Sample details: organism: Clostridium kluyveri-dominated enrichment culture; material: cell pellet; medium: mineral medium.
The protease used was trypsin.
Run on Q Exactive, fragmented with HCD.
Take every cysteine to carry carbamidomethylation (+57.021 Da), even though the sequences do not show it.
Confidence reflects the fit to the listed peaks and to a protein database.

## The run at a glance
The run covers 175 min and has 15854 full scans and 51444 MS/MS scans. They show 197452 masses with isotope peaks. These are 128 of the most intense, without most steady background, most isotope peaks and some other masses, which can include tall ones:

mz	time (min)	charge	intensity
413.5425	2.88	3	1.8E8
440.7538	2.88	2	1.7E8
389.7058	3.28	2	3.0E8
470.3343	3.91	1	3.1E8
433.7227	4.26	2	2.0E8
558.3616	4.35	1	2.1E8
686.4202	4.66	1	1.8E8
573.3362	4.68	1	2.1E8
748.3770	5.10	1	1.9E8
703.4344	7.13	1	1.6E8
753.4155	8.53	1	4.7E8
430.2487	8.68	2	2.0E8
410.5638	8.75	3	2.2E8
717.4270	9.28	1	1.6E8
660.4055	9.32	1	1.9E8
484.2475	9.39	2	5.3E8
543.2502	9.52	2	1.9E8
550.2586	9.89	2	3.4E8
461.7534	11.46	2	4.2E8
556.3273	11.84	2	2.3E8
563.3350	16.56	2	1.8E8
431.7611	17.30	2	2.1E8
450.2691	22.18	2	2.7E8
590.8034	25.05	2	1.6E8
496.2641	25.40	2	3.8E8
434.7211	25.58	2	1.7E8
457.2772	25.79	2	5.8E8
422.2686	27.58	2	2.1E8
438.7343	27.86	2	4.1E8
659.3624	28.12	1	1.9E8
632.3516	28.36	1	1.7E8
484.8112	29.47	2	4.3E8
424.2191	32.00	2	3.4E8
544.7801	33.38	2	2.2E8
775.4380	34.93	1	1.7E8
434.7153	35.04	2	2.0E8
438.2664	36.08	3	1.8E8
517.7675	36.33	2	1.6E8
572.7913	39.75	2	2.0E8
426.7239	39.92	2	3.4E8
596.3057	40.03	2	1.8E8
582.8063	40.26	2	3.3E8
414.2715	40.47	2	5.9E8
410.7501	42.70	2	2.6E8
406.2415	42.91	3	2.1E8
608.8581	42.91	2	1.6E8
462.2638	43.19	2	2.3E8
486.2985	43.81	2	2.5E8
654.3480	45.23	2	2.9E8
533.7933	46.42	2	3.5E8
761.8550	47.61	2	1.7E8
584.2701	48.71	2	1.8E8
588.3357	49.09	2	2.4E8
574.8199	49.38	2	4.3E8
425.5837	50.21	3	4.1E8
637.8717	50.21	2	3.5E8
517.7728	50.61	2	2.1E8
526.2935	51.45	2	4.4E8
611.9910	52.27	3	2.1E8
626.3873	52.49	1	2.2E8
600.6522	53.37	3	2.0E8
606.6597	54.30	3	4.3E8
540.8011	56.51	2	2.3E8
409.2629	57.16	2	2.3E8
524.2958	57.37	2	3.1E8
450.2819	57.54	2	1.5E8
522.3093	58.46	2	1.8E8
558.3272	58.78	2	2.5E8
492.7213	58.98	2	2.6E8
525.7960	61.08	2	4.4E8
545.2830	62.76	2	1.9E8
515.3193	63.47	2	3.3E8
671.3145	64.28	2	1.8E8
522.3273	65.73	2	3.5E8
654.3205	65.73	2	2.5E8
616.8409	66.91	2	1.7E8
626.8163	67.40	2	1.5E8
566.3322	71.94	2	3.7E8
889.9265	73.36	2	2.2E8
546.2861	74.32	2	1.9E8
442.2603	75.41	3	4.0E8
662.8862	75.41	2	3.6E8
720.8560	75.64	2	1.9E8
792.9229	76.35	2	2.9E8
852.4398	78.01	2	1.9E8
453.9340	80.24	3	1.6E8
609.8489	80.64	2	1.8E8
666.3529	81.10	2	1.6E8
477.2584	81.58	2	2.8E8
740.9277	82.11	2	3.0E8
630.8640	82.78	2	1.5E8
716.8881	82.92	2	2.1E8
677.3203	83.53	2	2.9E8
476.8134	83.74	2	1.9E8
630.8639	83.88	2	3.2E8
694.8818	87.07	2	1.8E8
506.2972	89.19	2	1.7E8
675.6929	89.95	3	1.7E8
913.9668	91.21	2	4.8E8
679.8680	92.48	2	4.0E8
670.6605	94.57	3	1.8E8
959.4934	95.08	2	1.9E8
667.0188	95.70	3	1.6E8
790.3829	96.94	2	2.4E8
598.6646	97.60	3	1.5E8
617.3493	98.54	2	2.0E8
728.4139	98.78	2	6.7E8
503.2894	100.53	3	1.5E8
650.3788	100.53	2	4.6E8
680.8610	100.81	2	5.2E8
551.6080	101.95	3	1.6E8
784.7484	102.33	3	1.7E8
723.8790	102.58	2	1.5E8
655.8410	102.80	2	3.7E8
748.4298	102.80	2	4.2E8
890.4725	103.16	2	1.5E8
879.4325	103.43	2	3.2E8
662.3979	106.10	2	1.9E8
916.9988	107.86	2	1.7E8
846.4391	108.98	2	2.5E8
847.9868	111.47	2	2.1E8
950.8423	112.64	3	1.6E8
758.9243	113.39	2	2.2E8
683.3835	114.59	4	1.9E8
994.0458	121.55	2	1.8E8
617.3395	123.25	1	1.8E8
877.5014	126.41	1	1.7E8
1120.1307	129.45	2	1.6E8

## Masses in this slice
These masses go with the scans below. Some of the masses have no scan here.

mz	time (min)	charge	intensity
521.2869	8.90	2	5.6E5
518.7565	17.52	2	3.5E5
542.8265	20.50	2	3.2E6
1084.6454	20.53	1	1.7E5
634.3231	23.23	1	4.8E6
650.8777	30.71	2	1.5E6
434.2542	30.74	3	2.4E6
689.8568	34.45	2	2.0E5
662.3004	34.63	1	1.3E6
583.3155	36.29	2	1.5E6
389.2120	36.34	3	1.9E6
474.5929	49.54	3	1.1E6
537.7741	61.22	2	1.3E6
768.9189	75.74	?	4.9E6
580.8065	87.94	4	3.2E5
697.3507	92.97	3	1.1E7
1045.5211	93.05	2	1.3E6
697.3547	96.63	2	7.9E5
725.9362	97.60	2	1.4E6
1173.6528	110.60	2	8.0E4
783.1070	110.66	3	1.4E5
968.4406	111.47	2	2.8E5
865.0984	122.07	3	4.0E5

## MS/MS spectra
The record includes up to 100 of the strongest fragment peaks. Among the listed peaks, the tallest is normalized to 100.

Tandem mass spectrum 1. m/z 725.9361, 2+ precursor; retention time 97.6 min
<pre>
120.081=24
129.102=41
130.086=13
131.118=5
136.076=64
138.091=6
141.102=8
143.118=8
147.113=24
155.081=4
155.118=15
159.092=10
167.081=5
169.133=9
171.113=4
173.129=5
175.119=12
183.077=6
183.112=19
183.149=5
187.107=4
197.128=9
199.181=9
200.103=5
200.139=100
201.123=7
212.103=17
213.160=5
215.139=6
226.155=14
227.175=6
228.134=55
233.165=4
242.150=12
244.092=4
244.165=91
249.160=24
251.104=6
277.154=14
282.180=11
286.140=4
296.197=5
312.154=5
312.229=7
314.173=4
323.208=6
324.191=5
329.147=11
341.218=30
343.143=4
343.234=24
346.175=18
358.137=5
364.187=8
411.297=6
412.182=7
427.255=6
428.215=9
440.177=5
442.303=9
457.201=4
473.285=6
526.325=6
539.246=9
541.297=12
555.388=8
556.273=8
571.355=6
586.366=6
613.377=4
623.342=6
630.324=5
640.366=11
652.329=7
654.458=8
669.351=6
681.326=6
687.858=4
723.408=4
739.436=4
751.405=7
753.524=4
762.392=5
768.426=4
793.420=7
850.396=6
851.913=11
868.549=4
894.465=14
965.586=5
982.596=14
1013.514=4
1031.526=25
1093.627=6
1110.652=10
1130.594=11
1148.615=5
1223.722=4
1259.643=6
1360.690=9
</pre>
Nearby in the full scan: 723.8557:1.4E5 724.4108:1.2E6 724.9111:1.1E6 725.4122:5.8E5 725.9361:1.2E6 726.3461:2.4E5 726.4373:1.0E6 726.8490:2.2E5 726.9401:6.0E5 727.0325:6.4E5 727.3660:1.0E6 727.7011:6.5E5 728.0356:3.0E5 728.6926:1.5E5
Fragment assignments:
- y1-H2O, 129.102
- y1-NH3, 130.086
- y1, 147.113
- a2, 200.139
- y2-H2O, 226.155
- b2, 228.134
- y2, 244.165
- internal VVP, 296.197
- internal VVL, 312.229
- internal DVV, 314.173
- b3-H2O, 323.208
- b3-NH3, 324.191
- internal NDV, 329.147
- b3, 341.218
- y3, 343.234
- internal QND, 358.137
- internal VVLV, 411.297
- internal DVVL, 427.255
- internal NDVV, 428.215
- y4, 442.303
- internal QNDV, 457.201
- y5, 555.388
- y6, 654.458
- b6-NH3, 681.326
- y7, 753.524
- y8, 868.549
- y9, 982.596
- y10-NH3, 1093.627
- y10, 1110.652
Top candidate: NLLQNDVVLVVPK
Assignment confidence: 0.99

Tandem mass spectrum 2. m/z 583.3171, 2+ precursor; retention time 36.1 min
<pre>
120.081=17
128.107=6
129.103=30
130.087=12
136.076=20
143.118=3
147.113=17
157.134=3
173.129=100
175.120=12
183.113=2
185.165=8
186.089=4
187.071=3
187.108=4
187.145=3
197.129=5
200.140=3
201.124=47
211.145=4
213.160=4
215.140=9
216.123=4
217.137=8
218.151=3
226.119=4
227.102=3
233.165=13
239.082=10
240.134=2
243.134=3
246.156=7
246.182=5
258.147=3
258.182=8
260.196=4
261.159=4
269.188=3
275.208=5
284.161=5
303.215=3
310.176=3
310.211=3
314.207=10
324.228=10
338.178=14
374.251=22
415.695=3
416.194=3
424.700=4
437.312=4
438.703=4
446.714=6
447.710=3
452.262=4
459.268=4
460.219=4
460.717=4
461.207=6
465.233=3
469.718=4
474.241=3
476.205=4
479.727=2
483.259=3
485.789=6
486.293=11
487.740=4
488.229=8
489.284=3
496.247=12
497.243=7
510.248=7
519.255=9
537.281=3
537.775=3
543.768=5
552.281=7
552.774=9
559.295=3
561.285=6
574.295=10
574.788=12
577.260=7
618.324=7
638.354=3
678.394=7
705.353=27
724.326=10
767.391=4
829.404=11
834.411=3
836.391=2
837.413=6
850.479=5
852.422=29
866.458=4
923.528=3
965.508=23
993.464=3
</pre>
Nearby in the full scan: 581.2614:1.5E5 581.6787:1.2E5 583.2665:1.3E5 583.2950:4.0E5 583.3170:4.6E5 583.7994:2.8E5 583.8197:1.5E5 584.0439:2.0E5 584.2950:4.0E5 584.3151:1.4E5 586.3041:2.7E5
Fragment assignments:
- imm(F), 120.081
- y1-H2O, 129.103
- y1-NH3, 130.087
- y1, 147.113
- a2, 173.129
- b2-H2O, 183.113
- b2, 201.124
- y2, 303.215
- b3, 314.207
- y3, 374.251
- y8^2, 483.259
- y4, 489.284
- y5, 618.324
- y6, 705.353
- y7-H2O, 834.411
- y7, 852.422
- y8, 965.508
Top candidate: SILFSEDARK
Assignment confidence: 0.99

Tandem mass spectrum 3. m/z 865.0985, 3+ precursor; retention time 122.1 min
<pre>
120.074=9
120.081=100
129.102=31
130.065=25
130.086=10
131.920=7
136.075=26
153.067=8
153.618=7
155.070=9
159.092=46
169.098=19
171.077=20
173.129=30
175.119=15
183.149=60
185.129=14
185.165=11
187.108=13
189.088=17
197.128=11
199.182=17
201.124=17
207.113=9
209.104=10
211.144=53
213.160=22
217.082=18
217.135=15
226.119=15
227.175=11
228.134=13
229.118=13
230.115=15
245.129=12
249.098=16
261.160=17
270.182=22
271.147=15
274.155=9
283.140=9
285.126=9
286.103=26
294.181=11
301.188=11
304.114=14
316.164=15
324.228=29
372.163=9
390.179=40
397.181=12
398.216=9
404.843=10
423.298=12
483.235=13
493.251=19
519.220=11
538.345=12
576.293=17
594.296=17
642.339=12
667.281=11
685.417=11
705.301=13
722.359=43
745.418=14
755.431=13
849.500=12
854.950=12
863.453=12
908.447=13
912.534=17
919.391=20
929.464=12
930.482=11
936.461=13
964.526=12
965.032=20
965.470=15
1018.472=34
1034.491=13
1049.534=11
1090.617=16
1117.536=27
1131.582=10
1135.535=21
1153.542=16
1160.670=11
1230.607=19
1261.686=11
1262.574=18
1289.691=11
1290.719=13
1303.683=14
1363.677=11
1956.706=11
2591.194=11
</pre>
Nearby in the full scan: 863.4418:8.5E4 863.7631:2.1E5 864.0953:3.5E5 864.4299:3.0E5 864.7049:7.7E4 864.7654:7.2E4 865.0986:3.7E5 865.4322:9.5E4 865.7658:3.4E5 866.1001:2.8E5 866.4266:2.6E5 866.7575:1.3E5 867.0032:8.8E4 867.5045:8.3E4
Fragment assignments:
- imm(Y), 136.075
- imm(W), 159.092
- b2-NH3, 249.098
- internal PIL, 324.228
- y3, 390.179
- internal PILV, 423.298
- b8^2, 483.235
- b4, 493.251
- y4, 519.220
- b5-H2O, 576.293
- b5, 594.296
- y5, 705.301
- b6, 722.359
- b7, 908.447
- y7, 919.391
- y16^2, 936.461
- b8, 965.470
- y8, 1018.472
- b9-H2O, 1034.491
- y9, 1117.536
- b10-H2O, 1135.535
- b10, 1153.542
- y10, 1230.607
- b12, 1363.677
Top candidate: HQNLTQWGSTPILVVDVWEHAY
Assignment confidence: 0.99

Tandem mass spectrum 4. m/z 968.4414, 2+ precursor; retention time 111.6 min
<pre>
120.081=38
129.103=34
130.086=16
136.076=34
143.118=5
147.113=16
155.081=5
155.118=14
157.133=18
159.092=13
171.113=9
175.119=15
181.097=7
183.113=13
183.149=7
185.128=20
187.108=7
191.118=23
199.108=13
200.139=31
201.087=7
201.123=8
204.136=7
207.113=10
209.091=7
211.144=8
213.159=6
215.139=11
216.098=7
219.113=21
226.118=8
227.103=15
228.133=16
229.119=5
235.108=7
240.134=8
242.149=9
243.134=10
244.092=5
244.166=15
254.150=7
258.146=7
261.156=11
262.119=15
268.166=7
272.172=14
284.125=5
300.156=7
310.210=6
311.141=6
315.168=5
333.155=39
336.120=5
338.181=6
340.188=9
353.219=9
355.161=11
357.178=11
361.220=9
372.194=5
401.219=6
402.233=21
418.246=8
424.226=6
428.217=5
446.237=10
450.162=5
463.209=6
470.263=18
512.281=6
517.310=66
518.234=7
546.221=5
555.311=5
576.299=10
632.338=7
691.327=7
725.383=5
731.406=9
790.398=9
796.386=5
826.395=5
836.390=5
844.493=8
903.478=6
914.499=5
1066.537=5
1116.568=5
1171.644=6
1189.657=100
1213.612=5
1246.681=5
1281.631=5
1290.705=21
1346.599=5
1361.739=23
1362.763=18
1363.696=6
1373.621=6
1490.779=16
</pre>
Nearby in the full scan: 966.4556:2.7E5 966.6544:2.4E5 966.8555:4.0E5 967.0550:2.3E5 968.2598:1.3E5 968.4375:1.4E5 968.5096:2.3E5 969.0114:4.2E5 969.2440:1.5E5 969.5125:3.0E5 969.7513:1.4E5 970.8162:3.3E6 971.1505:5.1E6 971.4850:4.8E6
Fragment assignments:
- imm(F), 120.081
- y1-H2O, 129.103
- y1-NH3, 130.086
- imm(Y), 136.076
- y1, 147.113
- y2, 261.156
- b3, 336.120
- b4, 450.162
- b5-NH3, 546.221
- y5, 576.299
- y6, 691.327
- y7, 790.398
- y8, 903.478
- y9, 1066.537
- y10, 1213.612
Top candidate: YGDNLCFYIVDLSDNK
Assignment confidence: 0.99

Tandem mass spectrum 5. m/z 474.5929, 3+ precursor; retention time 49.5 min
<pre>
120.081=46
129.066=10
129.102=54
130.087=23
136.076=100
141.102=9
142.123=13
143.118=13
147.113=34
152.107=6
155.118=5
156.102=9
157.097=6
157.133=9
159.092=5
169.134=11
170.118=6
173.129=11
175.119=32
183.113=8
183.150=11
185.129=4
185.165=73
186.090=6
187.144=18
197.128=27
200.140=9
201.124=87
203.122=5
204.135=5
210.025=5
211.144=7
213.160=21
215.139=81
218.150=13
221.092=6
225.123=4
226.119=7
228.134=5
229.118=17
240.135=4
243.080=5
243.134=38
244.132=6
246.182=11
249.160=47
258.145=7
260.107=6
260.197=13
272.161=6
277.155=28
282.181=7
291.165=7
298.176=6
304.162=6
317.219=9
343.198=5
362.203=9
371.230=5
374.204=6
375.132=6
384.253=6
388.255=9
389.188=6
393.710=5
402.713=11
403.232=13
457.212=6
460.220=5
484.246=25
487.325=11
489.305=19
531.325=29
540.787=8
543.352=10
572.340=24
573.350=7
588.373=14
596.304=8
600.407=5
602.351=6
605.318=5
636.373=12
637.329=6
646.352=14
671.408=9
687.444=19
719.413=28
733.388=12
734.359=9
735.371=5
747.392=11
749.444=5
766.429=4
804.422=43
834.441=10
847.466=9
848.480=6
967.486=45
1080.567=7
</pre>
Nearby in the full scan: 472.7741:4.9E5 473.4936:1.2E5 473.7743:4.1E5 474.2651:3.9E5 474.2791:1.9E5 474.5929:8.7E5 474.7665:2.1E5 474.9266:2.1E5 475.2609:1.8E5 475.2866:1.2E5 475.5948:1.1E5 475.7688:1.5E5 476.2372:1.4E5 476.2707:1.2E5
Fragment assignments:
- imm(Y), 136.076
- y1, 175.119
- a2, 185.165
- b2, 213.160
- y2, 304.162
- internal DKV, 343.198
- y6^2, 374.204
- y7-H2O^2, 393.710
- y7^2, 402.713
- y3, 403.232
- y8^2, 484.246
- y4, 531.325
- y9^2, 540.787
- y10-H2O^2, 596.304
- y5, 646.352
- y7, 804.422
- y8, 967.486
- y9, 1080.567
Top candidate: VLEIYGTDKVER
Assignment confidence: 0.99
Likely interfering peptide: YLVPLASGK/2 at m/z 474.28, with y1 147.113, y2 204.135, b2 277.155, y3 291.165, y4 362.203, y6 572.340, y7 671.408

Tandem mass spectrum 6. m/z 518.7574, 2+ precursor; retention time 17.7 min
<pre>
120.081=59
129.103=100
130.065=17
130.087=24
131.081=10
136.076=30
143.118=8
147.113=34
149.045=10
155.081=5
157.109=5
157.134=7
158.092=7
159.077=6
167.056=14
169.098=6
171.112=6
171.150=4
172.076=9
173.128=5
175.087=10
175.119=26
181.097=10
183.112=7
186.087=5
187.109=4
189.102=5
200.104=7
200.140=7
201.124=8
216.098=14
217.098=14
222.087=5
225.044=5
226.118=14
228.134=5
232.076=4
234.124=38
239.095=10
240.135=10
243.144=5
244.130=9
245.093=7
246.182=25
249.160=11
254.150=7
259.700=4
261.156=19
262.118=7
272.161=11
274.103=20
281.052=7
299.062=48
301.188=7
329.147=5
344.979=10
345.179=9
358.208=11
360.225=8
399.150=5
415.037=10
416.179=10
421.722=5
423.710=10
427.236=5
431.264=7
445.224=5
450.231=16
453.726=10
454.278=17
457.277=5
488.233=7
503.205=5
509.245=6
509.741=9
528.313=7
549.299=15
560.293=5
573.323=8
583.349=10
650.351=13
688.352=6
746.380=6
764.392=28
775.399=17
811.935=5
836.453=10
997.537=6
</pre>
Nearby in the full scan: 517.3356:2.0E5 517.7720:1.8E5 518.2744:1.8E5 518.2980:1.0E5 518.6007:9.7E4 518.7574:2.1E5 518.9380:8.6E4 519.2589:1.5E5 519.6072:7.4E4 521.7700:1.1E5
Fragment assignments:
- imm(F), 120.081
- y1-H2O, 129.103
- y1-NH3, 130.087
- y1, 147.113
- a2, 234.124
- y2-H2O, 243.144
- y2-NH3, 244.130
- b2-NH3, 245.093
- y2, 261.156
- b2, 262.118
- internal QEA, 329.147
- y3, 360.225
- internal SQEA, 416.179
- y4, 431.264
- y5, 560.293
- y6, 688.352
- y7, 775.399
Top candidate: NFSQEAVNK
Assignment confidence: 0.99

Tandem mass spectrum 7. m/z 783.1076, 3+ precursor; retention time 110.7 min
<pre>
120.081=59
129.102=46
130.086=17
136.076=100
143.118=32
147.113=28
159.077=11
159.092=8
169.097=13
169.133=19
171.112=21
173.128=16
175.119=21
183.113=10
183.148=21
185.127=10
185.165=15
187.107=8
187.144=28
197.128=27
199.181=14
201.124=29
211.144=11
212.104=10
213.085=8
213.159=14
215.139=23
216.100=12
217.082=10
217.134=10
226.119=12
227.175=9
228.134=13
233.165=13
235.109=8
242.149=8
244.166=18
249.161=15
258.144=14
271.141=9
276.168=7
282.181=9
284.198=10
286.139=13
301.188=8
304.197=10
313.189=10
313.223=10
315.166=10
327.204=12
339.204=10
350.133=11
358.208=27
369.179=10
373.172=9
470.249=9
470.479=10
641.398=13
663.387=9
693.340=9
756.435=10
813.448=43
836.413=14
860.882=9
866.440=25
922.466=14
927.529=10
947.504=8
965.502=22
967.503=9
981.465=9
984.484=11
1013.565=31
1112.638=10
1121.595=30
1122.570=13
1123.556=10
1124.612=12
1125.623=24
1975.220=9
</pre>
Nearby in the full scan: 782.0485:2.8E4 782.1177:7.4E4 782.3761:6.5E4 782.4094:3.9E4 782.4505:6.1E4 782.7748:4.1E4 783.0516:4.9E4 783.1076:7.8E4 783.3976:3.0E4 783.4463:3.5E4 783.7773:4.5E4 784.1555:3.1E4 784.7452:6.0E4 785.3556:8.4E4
Fragment assignments:
- y1-H2O, 129.102
- y1-NH3, 130.086
- y1, 147.113
- a2, 169.133
- b2, 197.128
- y2, 244.166
- internal SLG, 258.144
- internal LAV, 284.198
- internal LGD, 286.139
- internal NVV, 313.189
- y3, 358.208
- internal SLGD, 373.172
- y6, 641.398
- y7, 756.435
- y8, 813.448
- b8, 866.440
- b9-H2O, 947.504
- b9, 965.502
- y10, 1013.565
- y11, 1112.638
- b11, 1121.595
Top candidate: VPVVENNNVVGIVSLGDLAVNPK with an M+1 precursor
Assignment confidence: 0.99

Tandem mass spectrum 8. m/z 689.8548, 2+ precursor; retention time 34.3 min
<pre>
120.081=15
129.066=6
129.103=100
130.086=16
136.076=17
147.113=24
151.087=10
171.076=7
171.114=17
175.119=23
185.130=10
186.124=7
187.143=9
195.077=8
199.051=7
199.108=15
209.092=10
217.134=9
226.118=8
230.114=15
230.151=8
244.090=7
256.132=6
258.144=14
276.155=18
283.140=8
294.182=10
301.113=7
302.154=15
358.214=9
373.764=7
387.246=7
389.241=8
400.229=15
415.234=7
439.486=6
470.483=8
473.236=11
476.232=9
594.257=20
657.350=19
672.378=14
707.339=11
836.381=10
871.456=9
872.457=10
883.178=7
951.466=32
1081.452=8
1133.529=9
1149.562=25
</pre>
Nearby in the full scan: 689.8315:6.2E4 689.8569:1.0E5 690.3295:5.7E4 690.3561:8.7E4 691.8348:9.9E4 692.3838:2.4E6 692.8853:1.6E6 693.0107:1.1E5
Fragment assignments:
- imm(F), 120.081
- y1-H2O, 129.103
- y1-NH3, 130.086
- y1, 147.113
- b2, 230.151
- y2-H2O, 258.144
- y2, 276.155
- internal PFI, 358.214
- y8^2, 476.232
- y5, 594.257
- b6, 672.378
- y6, 707.339
- y8, 951.466
- y10, 1149.562
Top candidate: KTPTPFISACEK
Assignment confidence: 0.90

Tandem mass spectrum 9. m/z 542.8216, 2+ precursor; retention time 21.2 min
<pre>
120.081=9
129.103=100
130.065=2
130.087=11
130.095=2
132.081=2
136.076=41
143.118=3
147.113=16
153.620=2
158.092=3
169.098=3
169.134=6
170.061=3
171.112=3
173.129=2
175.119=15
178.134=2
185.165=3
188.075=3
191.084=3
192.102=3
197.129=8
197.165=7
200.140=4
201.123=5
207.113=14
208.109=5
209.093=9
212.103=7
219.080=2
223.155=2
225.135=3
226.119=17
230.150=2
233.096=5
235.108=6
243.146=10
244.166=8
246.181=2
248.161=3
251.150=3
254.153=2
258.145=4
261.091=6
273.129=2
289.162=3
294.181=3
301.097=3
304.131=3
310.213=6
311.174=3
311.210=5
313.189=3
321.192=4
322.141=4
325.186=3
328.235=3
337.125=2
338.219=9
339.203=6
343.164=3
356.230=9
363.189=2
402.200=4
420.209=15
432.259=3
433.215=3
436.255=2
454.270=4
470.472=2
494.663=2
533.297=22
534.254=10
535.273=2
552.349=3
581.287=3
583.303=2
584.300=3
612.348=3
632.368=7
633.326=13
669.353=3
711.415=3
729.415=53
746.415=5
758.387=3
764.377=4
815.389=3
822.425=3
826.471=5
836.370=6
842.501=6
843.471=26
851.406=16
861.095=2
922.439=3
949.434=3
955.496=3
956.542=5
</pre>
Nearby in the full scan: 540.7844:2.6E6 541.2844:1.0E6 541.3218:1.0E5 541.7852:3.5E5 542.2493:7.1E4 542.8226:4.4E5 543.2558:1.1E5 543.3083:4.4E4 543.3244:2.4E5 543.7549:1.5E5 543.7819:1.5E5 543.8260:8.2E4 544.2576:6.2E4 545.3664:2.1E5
Fragment assignments:
- y1-H2O, 129.103
- y1-NH3, 130.087
- y1, 147.113
- b2-H2O, 225.135
- b2-NH3, 226.119
- b2, 243.146
- y2-H2O, 258.145
- internal IPV, 310.213
- internal NIP, 325.186
- a3, 328.235
- b3-H2O, 338.219
- b3-NH3, 339.203
- b3, 356.230
- y3, 363.189
- y4-H2O, 402.200
- y4, 420.209
- b4-NH3, 436.255
- internal PVIGS, 454.270
- y5, 533.297
- b5, 552.349
- y6, 632.368
- y7, 729.415
- y8, 842.501
- y9, 956.542
Top candidate: KNIPVIGSEK
Assignment confidence: 0.99
Likely interfering peptide: YASMVTSGNR/2 at m/z 543.26, with y1 175.119, b2 235.108, y2 289.162, b3 322.141, y4 433.215, y7 764.377, y8 851.406, y9 922.439

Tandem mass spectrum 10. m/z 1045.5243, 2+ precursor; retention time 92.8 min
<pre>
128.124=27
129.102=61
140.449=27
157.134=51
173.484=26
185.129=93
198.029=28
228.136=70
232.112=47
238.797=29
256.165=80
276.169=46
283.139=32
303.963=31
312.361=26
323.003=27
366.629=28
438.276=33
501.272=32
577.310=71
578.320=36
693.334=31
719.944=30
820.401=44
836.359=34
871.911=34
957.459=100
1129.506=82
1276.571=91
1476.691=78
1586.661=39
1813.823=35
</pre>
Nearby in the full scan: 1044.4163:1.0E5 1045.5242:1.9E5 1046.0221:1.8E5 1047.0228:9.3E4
Fragment assignments:
- a2, 157.134
- b2, 185.129
- b3, 256.165
- y2, 276.169
- b6, 501.272
- y5, 577.310
- y7, 820.401
- y8, 957.459
- y10, 1129.506
- y11, 1276.571
- y13, 1476.691
Top candidate: AIAASSLSIFGDHQDVMATR
Assignment confidence: 0.99

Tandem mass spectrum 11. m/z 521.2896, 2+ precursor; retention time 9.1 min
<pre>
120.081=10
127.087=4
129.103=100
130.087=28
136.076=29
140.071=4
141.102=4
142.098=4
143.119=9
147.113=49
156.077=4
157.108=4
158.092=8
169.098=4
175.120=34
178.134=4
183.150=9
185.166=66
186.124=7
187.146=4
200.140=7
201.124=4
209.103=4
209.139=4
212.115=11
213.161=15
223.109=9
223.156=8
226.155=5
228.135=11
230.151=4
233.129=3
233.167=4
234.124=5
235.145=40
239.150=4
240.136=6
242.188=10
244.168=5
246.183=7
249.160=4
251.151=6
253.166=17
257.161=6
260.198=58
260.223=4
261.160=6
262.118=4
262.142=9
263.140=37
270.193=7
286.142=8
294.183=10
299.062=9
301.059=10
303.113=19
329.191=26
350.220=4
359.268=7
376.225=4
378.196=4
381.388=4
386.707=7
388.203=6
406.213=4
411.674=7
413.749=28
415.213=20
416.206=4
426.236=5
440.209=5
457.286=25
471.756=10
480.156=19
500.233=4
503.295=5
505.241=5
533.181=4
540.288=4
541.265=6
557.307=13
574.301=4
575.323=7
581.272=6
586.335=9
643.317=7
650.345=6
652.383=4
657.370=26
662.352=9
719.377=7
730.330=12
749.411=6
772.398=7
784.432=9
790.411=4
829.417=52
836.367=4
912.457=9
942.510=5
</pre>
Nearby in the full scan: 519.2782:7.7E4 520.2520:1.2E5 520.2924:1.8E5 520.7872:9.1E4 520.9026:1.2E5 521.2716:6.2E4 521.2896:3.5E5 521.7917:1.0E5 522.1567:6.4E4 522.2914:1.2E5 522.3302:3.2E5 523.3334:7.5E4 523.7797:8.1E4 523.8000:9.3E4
Fragment assignments:
- y1-H2O, 157.108
- y1-NH3, 158.092
- y1, 175.120
- a2, 185.166
- b2, 213.161
- a3, 242.188
- internal IGD, 286.142
- y3, 329.191
- y7^2, 386.707
- y8-H2O^2, 406.213
- y8^2, 415.213
- internal AEKP, 426.236
- y4, 457.286
- y9^2, 471.756
- y5, 586.335
- y6, 657.370
- y7, 772.398
- y8, 829.417
- y9, 942.510
Top candidate: VIGDAEKPGR
Assignment confidence: 0.99

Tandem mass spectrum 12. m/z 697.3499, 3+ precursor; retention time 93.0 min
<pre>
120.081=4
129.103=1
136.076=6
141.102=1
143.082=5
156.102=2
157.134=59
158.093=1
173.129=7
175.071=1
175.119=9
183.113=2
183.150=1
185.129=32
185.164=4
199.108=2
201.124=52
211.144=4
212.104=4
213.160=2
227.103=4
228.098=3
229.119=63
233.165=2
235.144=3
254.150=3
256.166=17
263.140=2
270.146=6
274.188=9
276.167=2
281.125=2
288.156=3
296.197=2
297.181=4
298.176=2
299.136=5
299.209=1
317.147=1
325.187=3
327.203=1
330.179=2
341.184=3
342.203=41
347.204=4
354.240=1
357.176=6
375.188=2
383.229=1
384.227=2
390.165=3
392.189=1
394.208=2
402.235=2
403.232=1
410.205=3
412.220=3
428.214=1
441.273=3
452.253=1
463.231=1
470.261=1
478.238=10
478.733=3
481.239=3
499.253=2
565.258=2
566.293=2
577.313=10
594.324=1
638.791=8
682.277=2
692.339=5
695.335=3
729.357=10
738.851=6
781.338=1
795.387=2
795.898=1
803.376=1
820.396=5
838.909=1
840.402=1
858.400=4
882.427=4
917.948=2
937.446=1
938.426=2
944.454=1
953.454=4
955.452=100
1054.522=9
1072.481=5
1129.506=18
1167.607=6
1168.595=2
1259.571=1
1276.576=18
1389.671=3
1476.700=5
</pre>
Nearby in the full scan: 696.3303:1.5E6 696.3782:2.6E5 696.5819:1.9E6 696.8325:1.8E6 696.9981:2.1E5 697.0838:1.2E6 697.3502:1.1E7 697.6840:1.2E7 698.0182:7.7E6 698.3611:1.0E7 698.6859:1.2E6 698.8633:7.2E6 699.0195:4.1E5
The same neutral mass as scan 10, at another charge and at about the same time. The peaks in common include that scan's b2, b3, y2, y5, y7, y10, y11 and y13.
Fragment assignments:
- imm(F), 120.081
- a2, 157.134
- y1-NH3, 158.093
- y1, 175.119
- b2, 185.129
- b3, 256.166
- internal SSL-H2O, 270.146
- y2, 276.167
- internal SSL, 288.156
- a4, 299.209
- internal AASS, 317.147
- b4, 327.203
- y3-NH3, 330.179
- y3, 347.204
- internal SSLS, 375.188
- y10^2, 565.258
- y5, 577.313
- y11^2, 638.791
- y6, 692.339
- y12^2, 695.335
- y13^2, 738.851
- y14^2, 795.387
- y7-NH3, 803.376
- y7, 820.396
- y15^2, 838.909
- y16^2, 882.427
- y17^2, 917.948
- y18-H2O^2, 944.454
- y18^2, 953.454
- y9, 1072.481
- y10, 1129.506
- y11, 1276.576
- y12, 1389.671
- y13, 1476.700
Top candidate: AIAASSLSIFGDHQDVMATR
Assignment confidence: 0.99

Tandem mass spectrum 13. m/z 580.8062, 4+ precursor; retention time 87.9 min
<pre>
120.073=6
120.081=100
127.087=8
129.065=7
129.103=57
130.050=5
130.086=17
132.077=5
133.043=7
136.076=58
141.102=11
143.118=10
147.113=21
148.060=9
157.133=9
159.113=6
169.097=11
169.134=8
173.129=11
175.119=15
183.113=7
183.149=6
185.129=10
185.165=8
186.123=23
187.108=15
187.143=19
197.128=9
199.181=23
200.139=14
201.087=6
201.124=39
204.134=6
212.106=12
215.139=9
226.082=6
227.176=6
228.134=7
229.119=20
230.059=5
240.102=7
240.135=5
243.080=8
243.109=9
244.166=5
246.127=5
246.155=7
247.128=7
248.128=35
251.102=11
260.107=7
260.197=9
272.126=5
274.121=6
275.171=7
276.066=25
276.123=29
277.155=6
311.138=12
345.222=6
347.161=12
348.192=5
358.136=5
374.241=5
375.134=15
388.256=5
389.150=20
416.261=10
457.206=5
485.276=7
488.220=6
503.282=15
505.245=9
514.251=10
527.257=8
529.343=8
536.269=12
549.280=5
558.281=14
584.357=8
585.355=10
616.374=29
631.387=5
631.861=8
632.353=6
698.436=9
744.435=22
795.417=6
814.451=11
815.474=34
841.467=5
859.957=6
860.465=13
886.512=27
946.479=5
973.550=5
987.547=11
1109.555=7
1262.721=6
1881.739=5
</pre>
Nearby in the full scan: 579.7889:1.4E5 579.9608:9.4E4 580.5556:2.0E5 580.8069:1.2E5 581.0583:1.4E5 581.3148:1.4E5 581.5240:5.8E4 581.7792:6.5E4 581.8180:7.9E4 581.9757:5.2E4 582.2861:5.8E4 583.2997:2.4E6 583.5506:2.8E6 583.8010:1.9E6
Fragment assignments:
- imm(F), 120.081
- y1-H2O, 129.103
- y1-NH3, 130.086
- imm(C(cam)), 133.043
- y1, 147.113
- b2, 260.107
- y2, 260.197
- y3, 374.241
- b3, 375.134
- y4-H2O, 485.276
- b4, 488.220
- y4, 503.282
- y5, 631.387
- y10^2, 631.861
- y14^2, 859.957
- y14^2 13C, 860.465
- y8, 987.547
- y10, 1262.721
Top candidate: VCDLINQDVFKENLKENLK with an M+1 precursor
Assignment confidence: 0.98

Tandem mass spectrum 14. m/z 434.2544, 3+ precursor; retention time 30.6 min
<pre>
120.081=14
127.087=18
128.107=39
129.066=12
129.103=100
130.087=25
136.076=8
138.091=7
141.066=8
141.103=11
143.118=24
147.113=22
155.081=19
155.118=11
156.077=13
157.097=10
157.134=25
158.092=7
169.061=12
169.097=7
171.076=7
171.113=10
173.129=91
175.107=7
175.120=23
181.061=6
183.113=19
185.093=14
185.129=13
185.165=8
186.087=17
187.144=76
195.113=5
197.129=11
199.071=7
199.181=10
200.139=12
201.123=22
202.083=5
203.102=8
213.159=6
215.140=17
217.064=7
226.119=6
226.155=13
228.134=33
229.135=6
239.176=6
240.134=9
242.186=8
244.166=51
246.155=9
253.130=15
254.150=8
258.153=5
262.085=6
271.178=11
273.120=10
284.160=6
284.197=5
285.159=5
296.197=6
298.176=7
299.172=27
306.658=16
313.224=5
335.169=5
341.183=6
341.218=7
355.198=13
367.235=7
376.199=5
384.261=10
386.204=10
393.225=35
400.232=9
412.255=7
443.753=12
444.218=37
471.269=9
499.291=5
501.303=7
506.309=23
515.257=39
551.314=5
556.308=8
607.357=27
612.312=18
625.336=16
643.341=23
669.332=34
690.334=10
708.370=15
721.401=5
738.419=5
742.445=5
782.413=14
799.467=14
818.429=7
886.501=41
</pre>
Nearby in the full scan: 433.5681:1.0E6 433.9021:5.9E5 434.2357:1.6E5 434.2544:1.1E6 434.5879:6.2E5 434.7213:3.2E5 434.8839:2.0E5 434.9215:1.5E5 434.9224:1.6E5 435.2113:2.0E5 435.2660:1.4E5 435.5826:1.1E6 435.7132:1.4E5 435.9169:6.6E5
Fragment assignments:
- y1-H2O, 129.103
- y1-NH3, 130.087
- y1, 147.113
- a2, 173.129
- b2-H2O, 183.113
- internal GGA, 186.087
- b2, 201.123
- internal SGG, 202.083
- y2-H2O, 226.155
- y2, 244.166
- internal SGGA, 273.120
- b3-H2O, 284.160
- internal GGAL, 299.172
- internal ALK, 313.224
- y3-H2O, 355.198
- y9^2, 443.753
- y4, 501.303
- y7, 742.445
- y8, 799.467
- y9, 886.501
Top candidate: VTTLSGGALKEPK
Assignment confidence: 0.99

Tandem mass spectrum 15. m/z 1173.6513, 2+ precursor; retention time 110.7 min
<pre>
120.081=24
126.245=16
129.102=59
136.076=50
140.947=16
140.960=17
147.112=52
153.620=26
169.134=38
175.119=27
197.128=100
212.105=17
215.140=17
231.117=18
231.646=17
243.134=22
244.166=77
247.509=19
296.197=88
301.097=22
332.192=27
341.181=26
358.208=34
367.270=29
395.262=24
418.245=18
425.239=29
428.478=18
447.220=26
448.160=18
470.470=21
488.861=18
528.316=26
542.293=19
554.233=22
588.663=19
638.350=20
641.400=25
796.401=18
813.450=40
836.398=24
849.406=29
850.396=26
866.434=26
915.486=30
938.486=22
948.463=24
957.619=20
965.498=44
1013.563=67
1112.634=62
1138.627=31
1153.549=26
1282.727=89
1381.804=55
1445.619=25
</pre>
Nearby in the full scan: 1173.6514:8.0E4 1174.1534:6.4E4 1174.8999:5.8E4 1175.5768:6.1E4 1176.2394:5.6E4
Fragment assignments:
- y1-H2O, 129.102
- y1, 147.112
- a2, 169.134
- b2, 197.128
- y2, 244.166
- b3, 296.197
- y3-NH3, 341.181
- y3, 358.208
- a4, 367.270
- b4, 395.262
- internal PVVE, 425.239
- y5, 528.316
- b6, 638.350
- y6, 641.400
- y8, 813.450
- b8-NH3, 849.406
- b8, 866.434
- b9-NH3, 948.463
- b9, 965.498
- y10, 1013.563
- y11, 1112.634
- y13, 1282.727
- y14, 1381.804
Top candidate: VPVVENNNVVGIVSLGDLAVNPK
Assignment confidence: 0.99

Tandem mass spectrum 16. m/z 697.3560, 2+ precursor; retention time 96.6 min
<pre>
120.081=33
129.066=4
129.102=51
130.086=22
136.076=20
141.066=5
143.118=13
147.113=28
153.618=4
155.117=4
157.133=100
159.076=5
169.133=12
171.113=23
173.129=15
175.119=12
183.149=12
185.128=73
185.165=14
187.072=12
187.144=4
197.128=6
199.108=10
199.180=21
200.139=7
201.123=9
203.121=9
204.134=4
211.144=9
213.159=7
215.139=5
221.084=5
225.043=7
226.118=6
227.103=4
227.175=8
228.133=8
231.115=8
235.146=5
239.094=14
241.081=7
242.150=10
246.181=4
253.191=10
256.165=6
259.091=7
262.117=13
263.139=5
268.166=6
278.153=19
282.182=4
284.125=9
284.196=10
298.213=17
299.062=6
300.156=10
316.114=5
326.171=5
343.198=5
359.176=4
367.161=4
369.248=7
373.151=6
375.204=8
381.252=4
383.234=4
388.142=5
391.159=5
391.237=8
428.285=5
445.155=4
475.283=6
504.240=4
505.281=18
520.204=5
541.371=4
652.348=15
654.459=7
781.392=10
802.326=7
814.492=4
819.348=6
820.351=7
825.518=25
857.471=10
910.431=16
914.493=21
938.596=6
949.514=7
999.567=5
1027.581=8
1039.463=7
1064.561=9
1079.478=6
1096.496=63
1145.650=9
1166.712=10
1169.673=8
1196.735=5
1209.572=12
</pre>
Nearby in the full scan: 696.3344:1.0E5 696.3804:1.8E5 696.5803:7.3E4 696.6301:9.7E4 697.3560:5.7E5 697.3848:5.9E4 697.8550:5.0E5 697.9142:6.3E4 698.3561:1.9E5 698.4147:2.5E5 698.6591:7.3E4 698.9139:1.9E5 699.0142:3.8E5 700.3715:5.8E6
Fragment assignments:
- imm(F), 120.081
- y1-H2O, 129.102
- y1-NH3, 130.086
- y1, 147.113
- a2, 157.133
- b2, 185.128
- y2, 278.153
- internal LIG, 284.196
- b3, 298.213
- internal IGE, 300.156
- internal GEE, 316.114
- internal NIM, 359.176
- internal EFN-H2O, 373.151
- internal FNI, 375.204
- internal EFN, 391.159
- y3, 391.237
- internal GEEE, 445.155
- y4, 505.281
- internal EEFN, 520.204
- y5, 652.348
- y6, 781.392
- y7, 910.431
- y9-NH3, 1079.478
- y9, 1096.496
- y10, 1209.572
Top candidate: ALIGEEEFNIMK
Assignment confidence: 0.99
Likely interfering peptide: KVDIIPLEVIVR/2 at m/z 697.44, with y1 175.119, b3 343.198, y7 825.518, y8 938.596, y10 1166.712

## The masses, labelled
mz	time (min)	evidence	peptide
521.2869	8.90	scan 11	VIGDAEKPGR
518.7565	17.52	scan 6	NFSQEAVNK
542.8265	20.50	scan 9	KNIPVIGSEK
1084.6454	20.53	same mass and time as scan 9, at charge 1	KNIPVIGSEK
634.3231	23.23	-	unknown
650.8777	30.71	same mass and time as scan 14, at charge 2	VTTLSGGALKEPK
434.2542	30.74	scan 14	VTTLSGGALKEPK
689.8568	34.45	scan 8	KTPTPFISACEK
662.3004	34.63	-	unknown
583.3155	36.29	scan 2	SILFSEDARK
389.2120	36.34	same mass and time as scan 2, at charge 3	SILFSEDARK
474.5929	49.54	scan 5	VLEIYGTDKVER
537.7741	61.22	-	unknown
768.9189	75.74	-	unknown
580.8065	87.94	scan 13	VCDLINQDVFKENLKENLK with an M+1 precursor
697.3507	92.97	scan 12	AIAASSLSIFGDHQDVMATR
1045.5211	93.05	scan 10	AIAASSLSIFGDHQDVMATR
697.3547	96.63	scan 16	ALIGEEEFNIMK
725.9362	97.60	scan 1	NLLQNDVVLVVPK
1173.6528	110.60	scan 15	VPVVENNNVVGIVSLGDLAVNPK
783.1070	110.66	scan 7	VPVVENNNVVGIVSLGDLAVNPK with an M+1 precursor
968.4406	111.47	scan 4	YGDNLCFYIVDLSDNK
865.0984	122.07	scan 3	HQNLTQWGSTPILVVDVWEHAY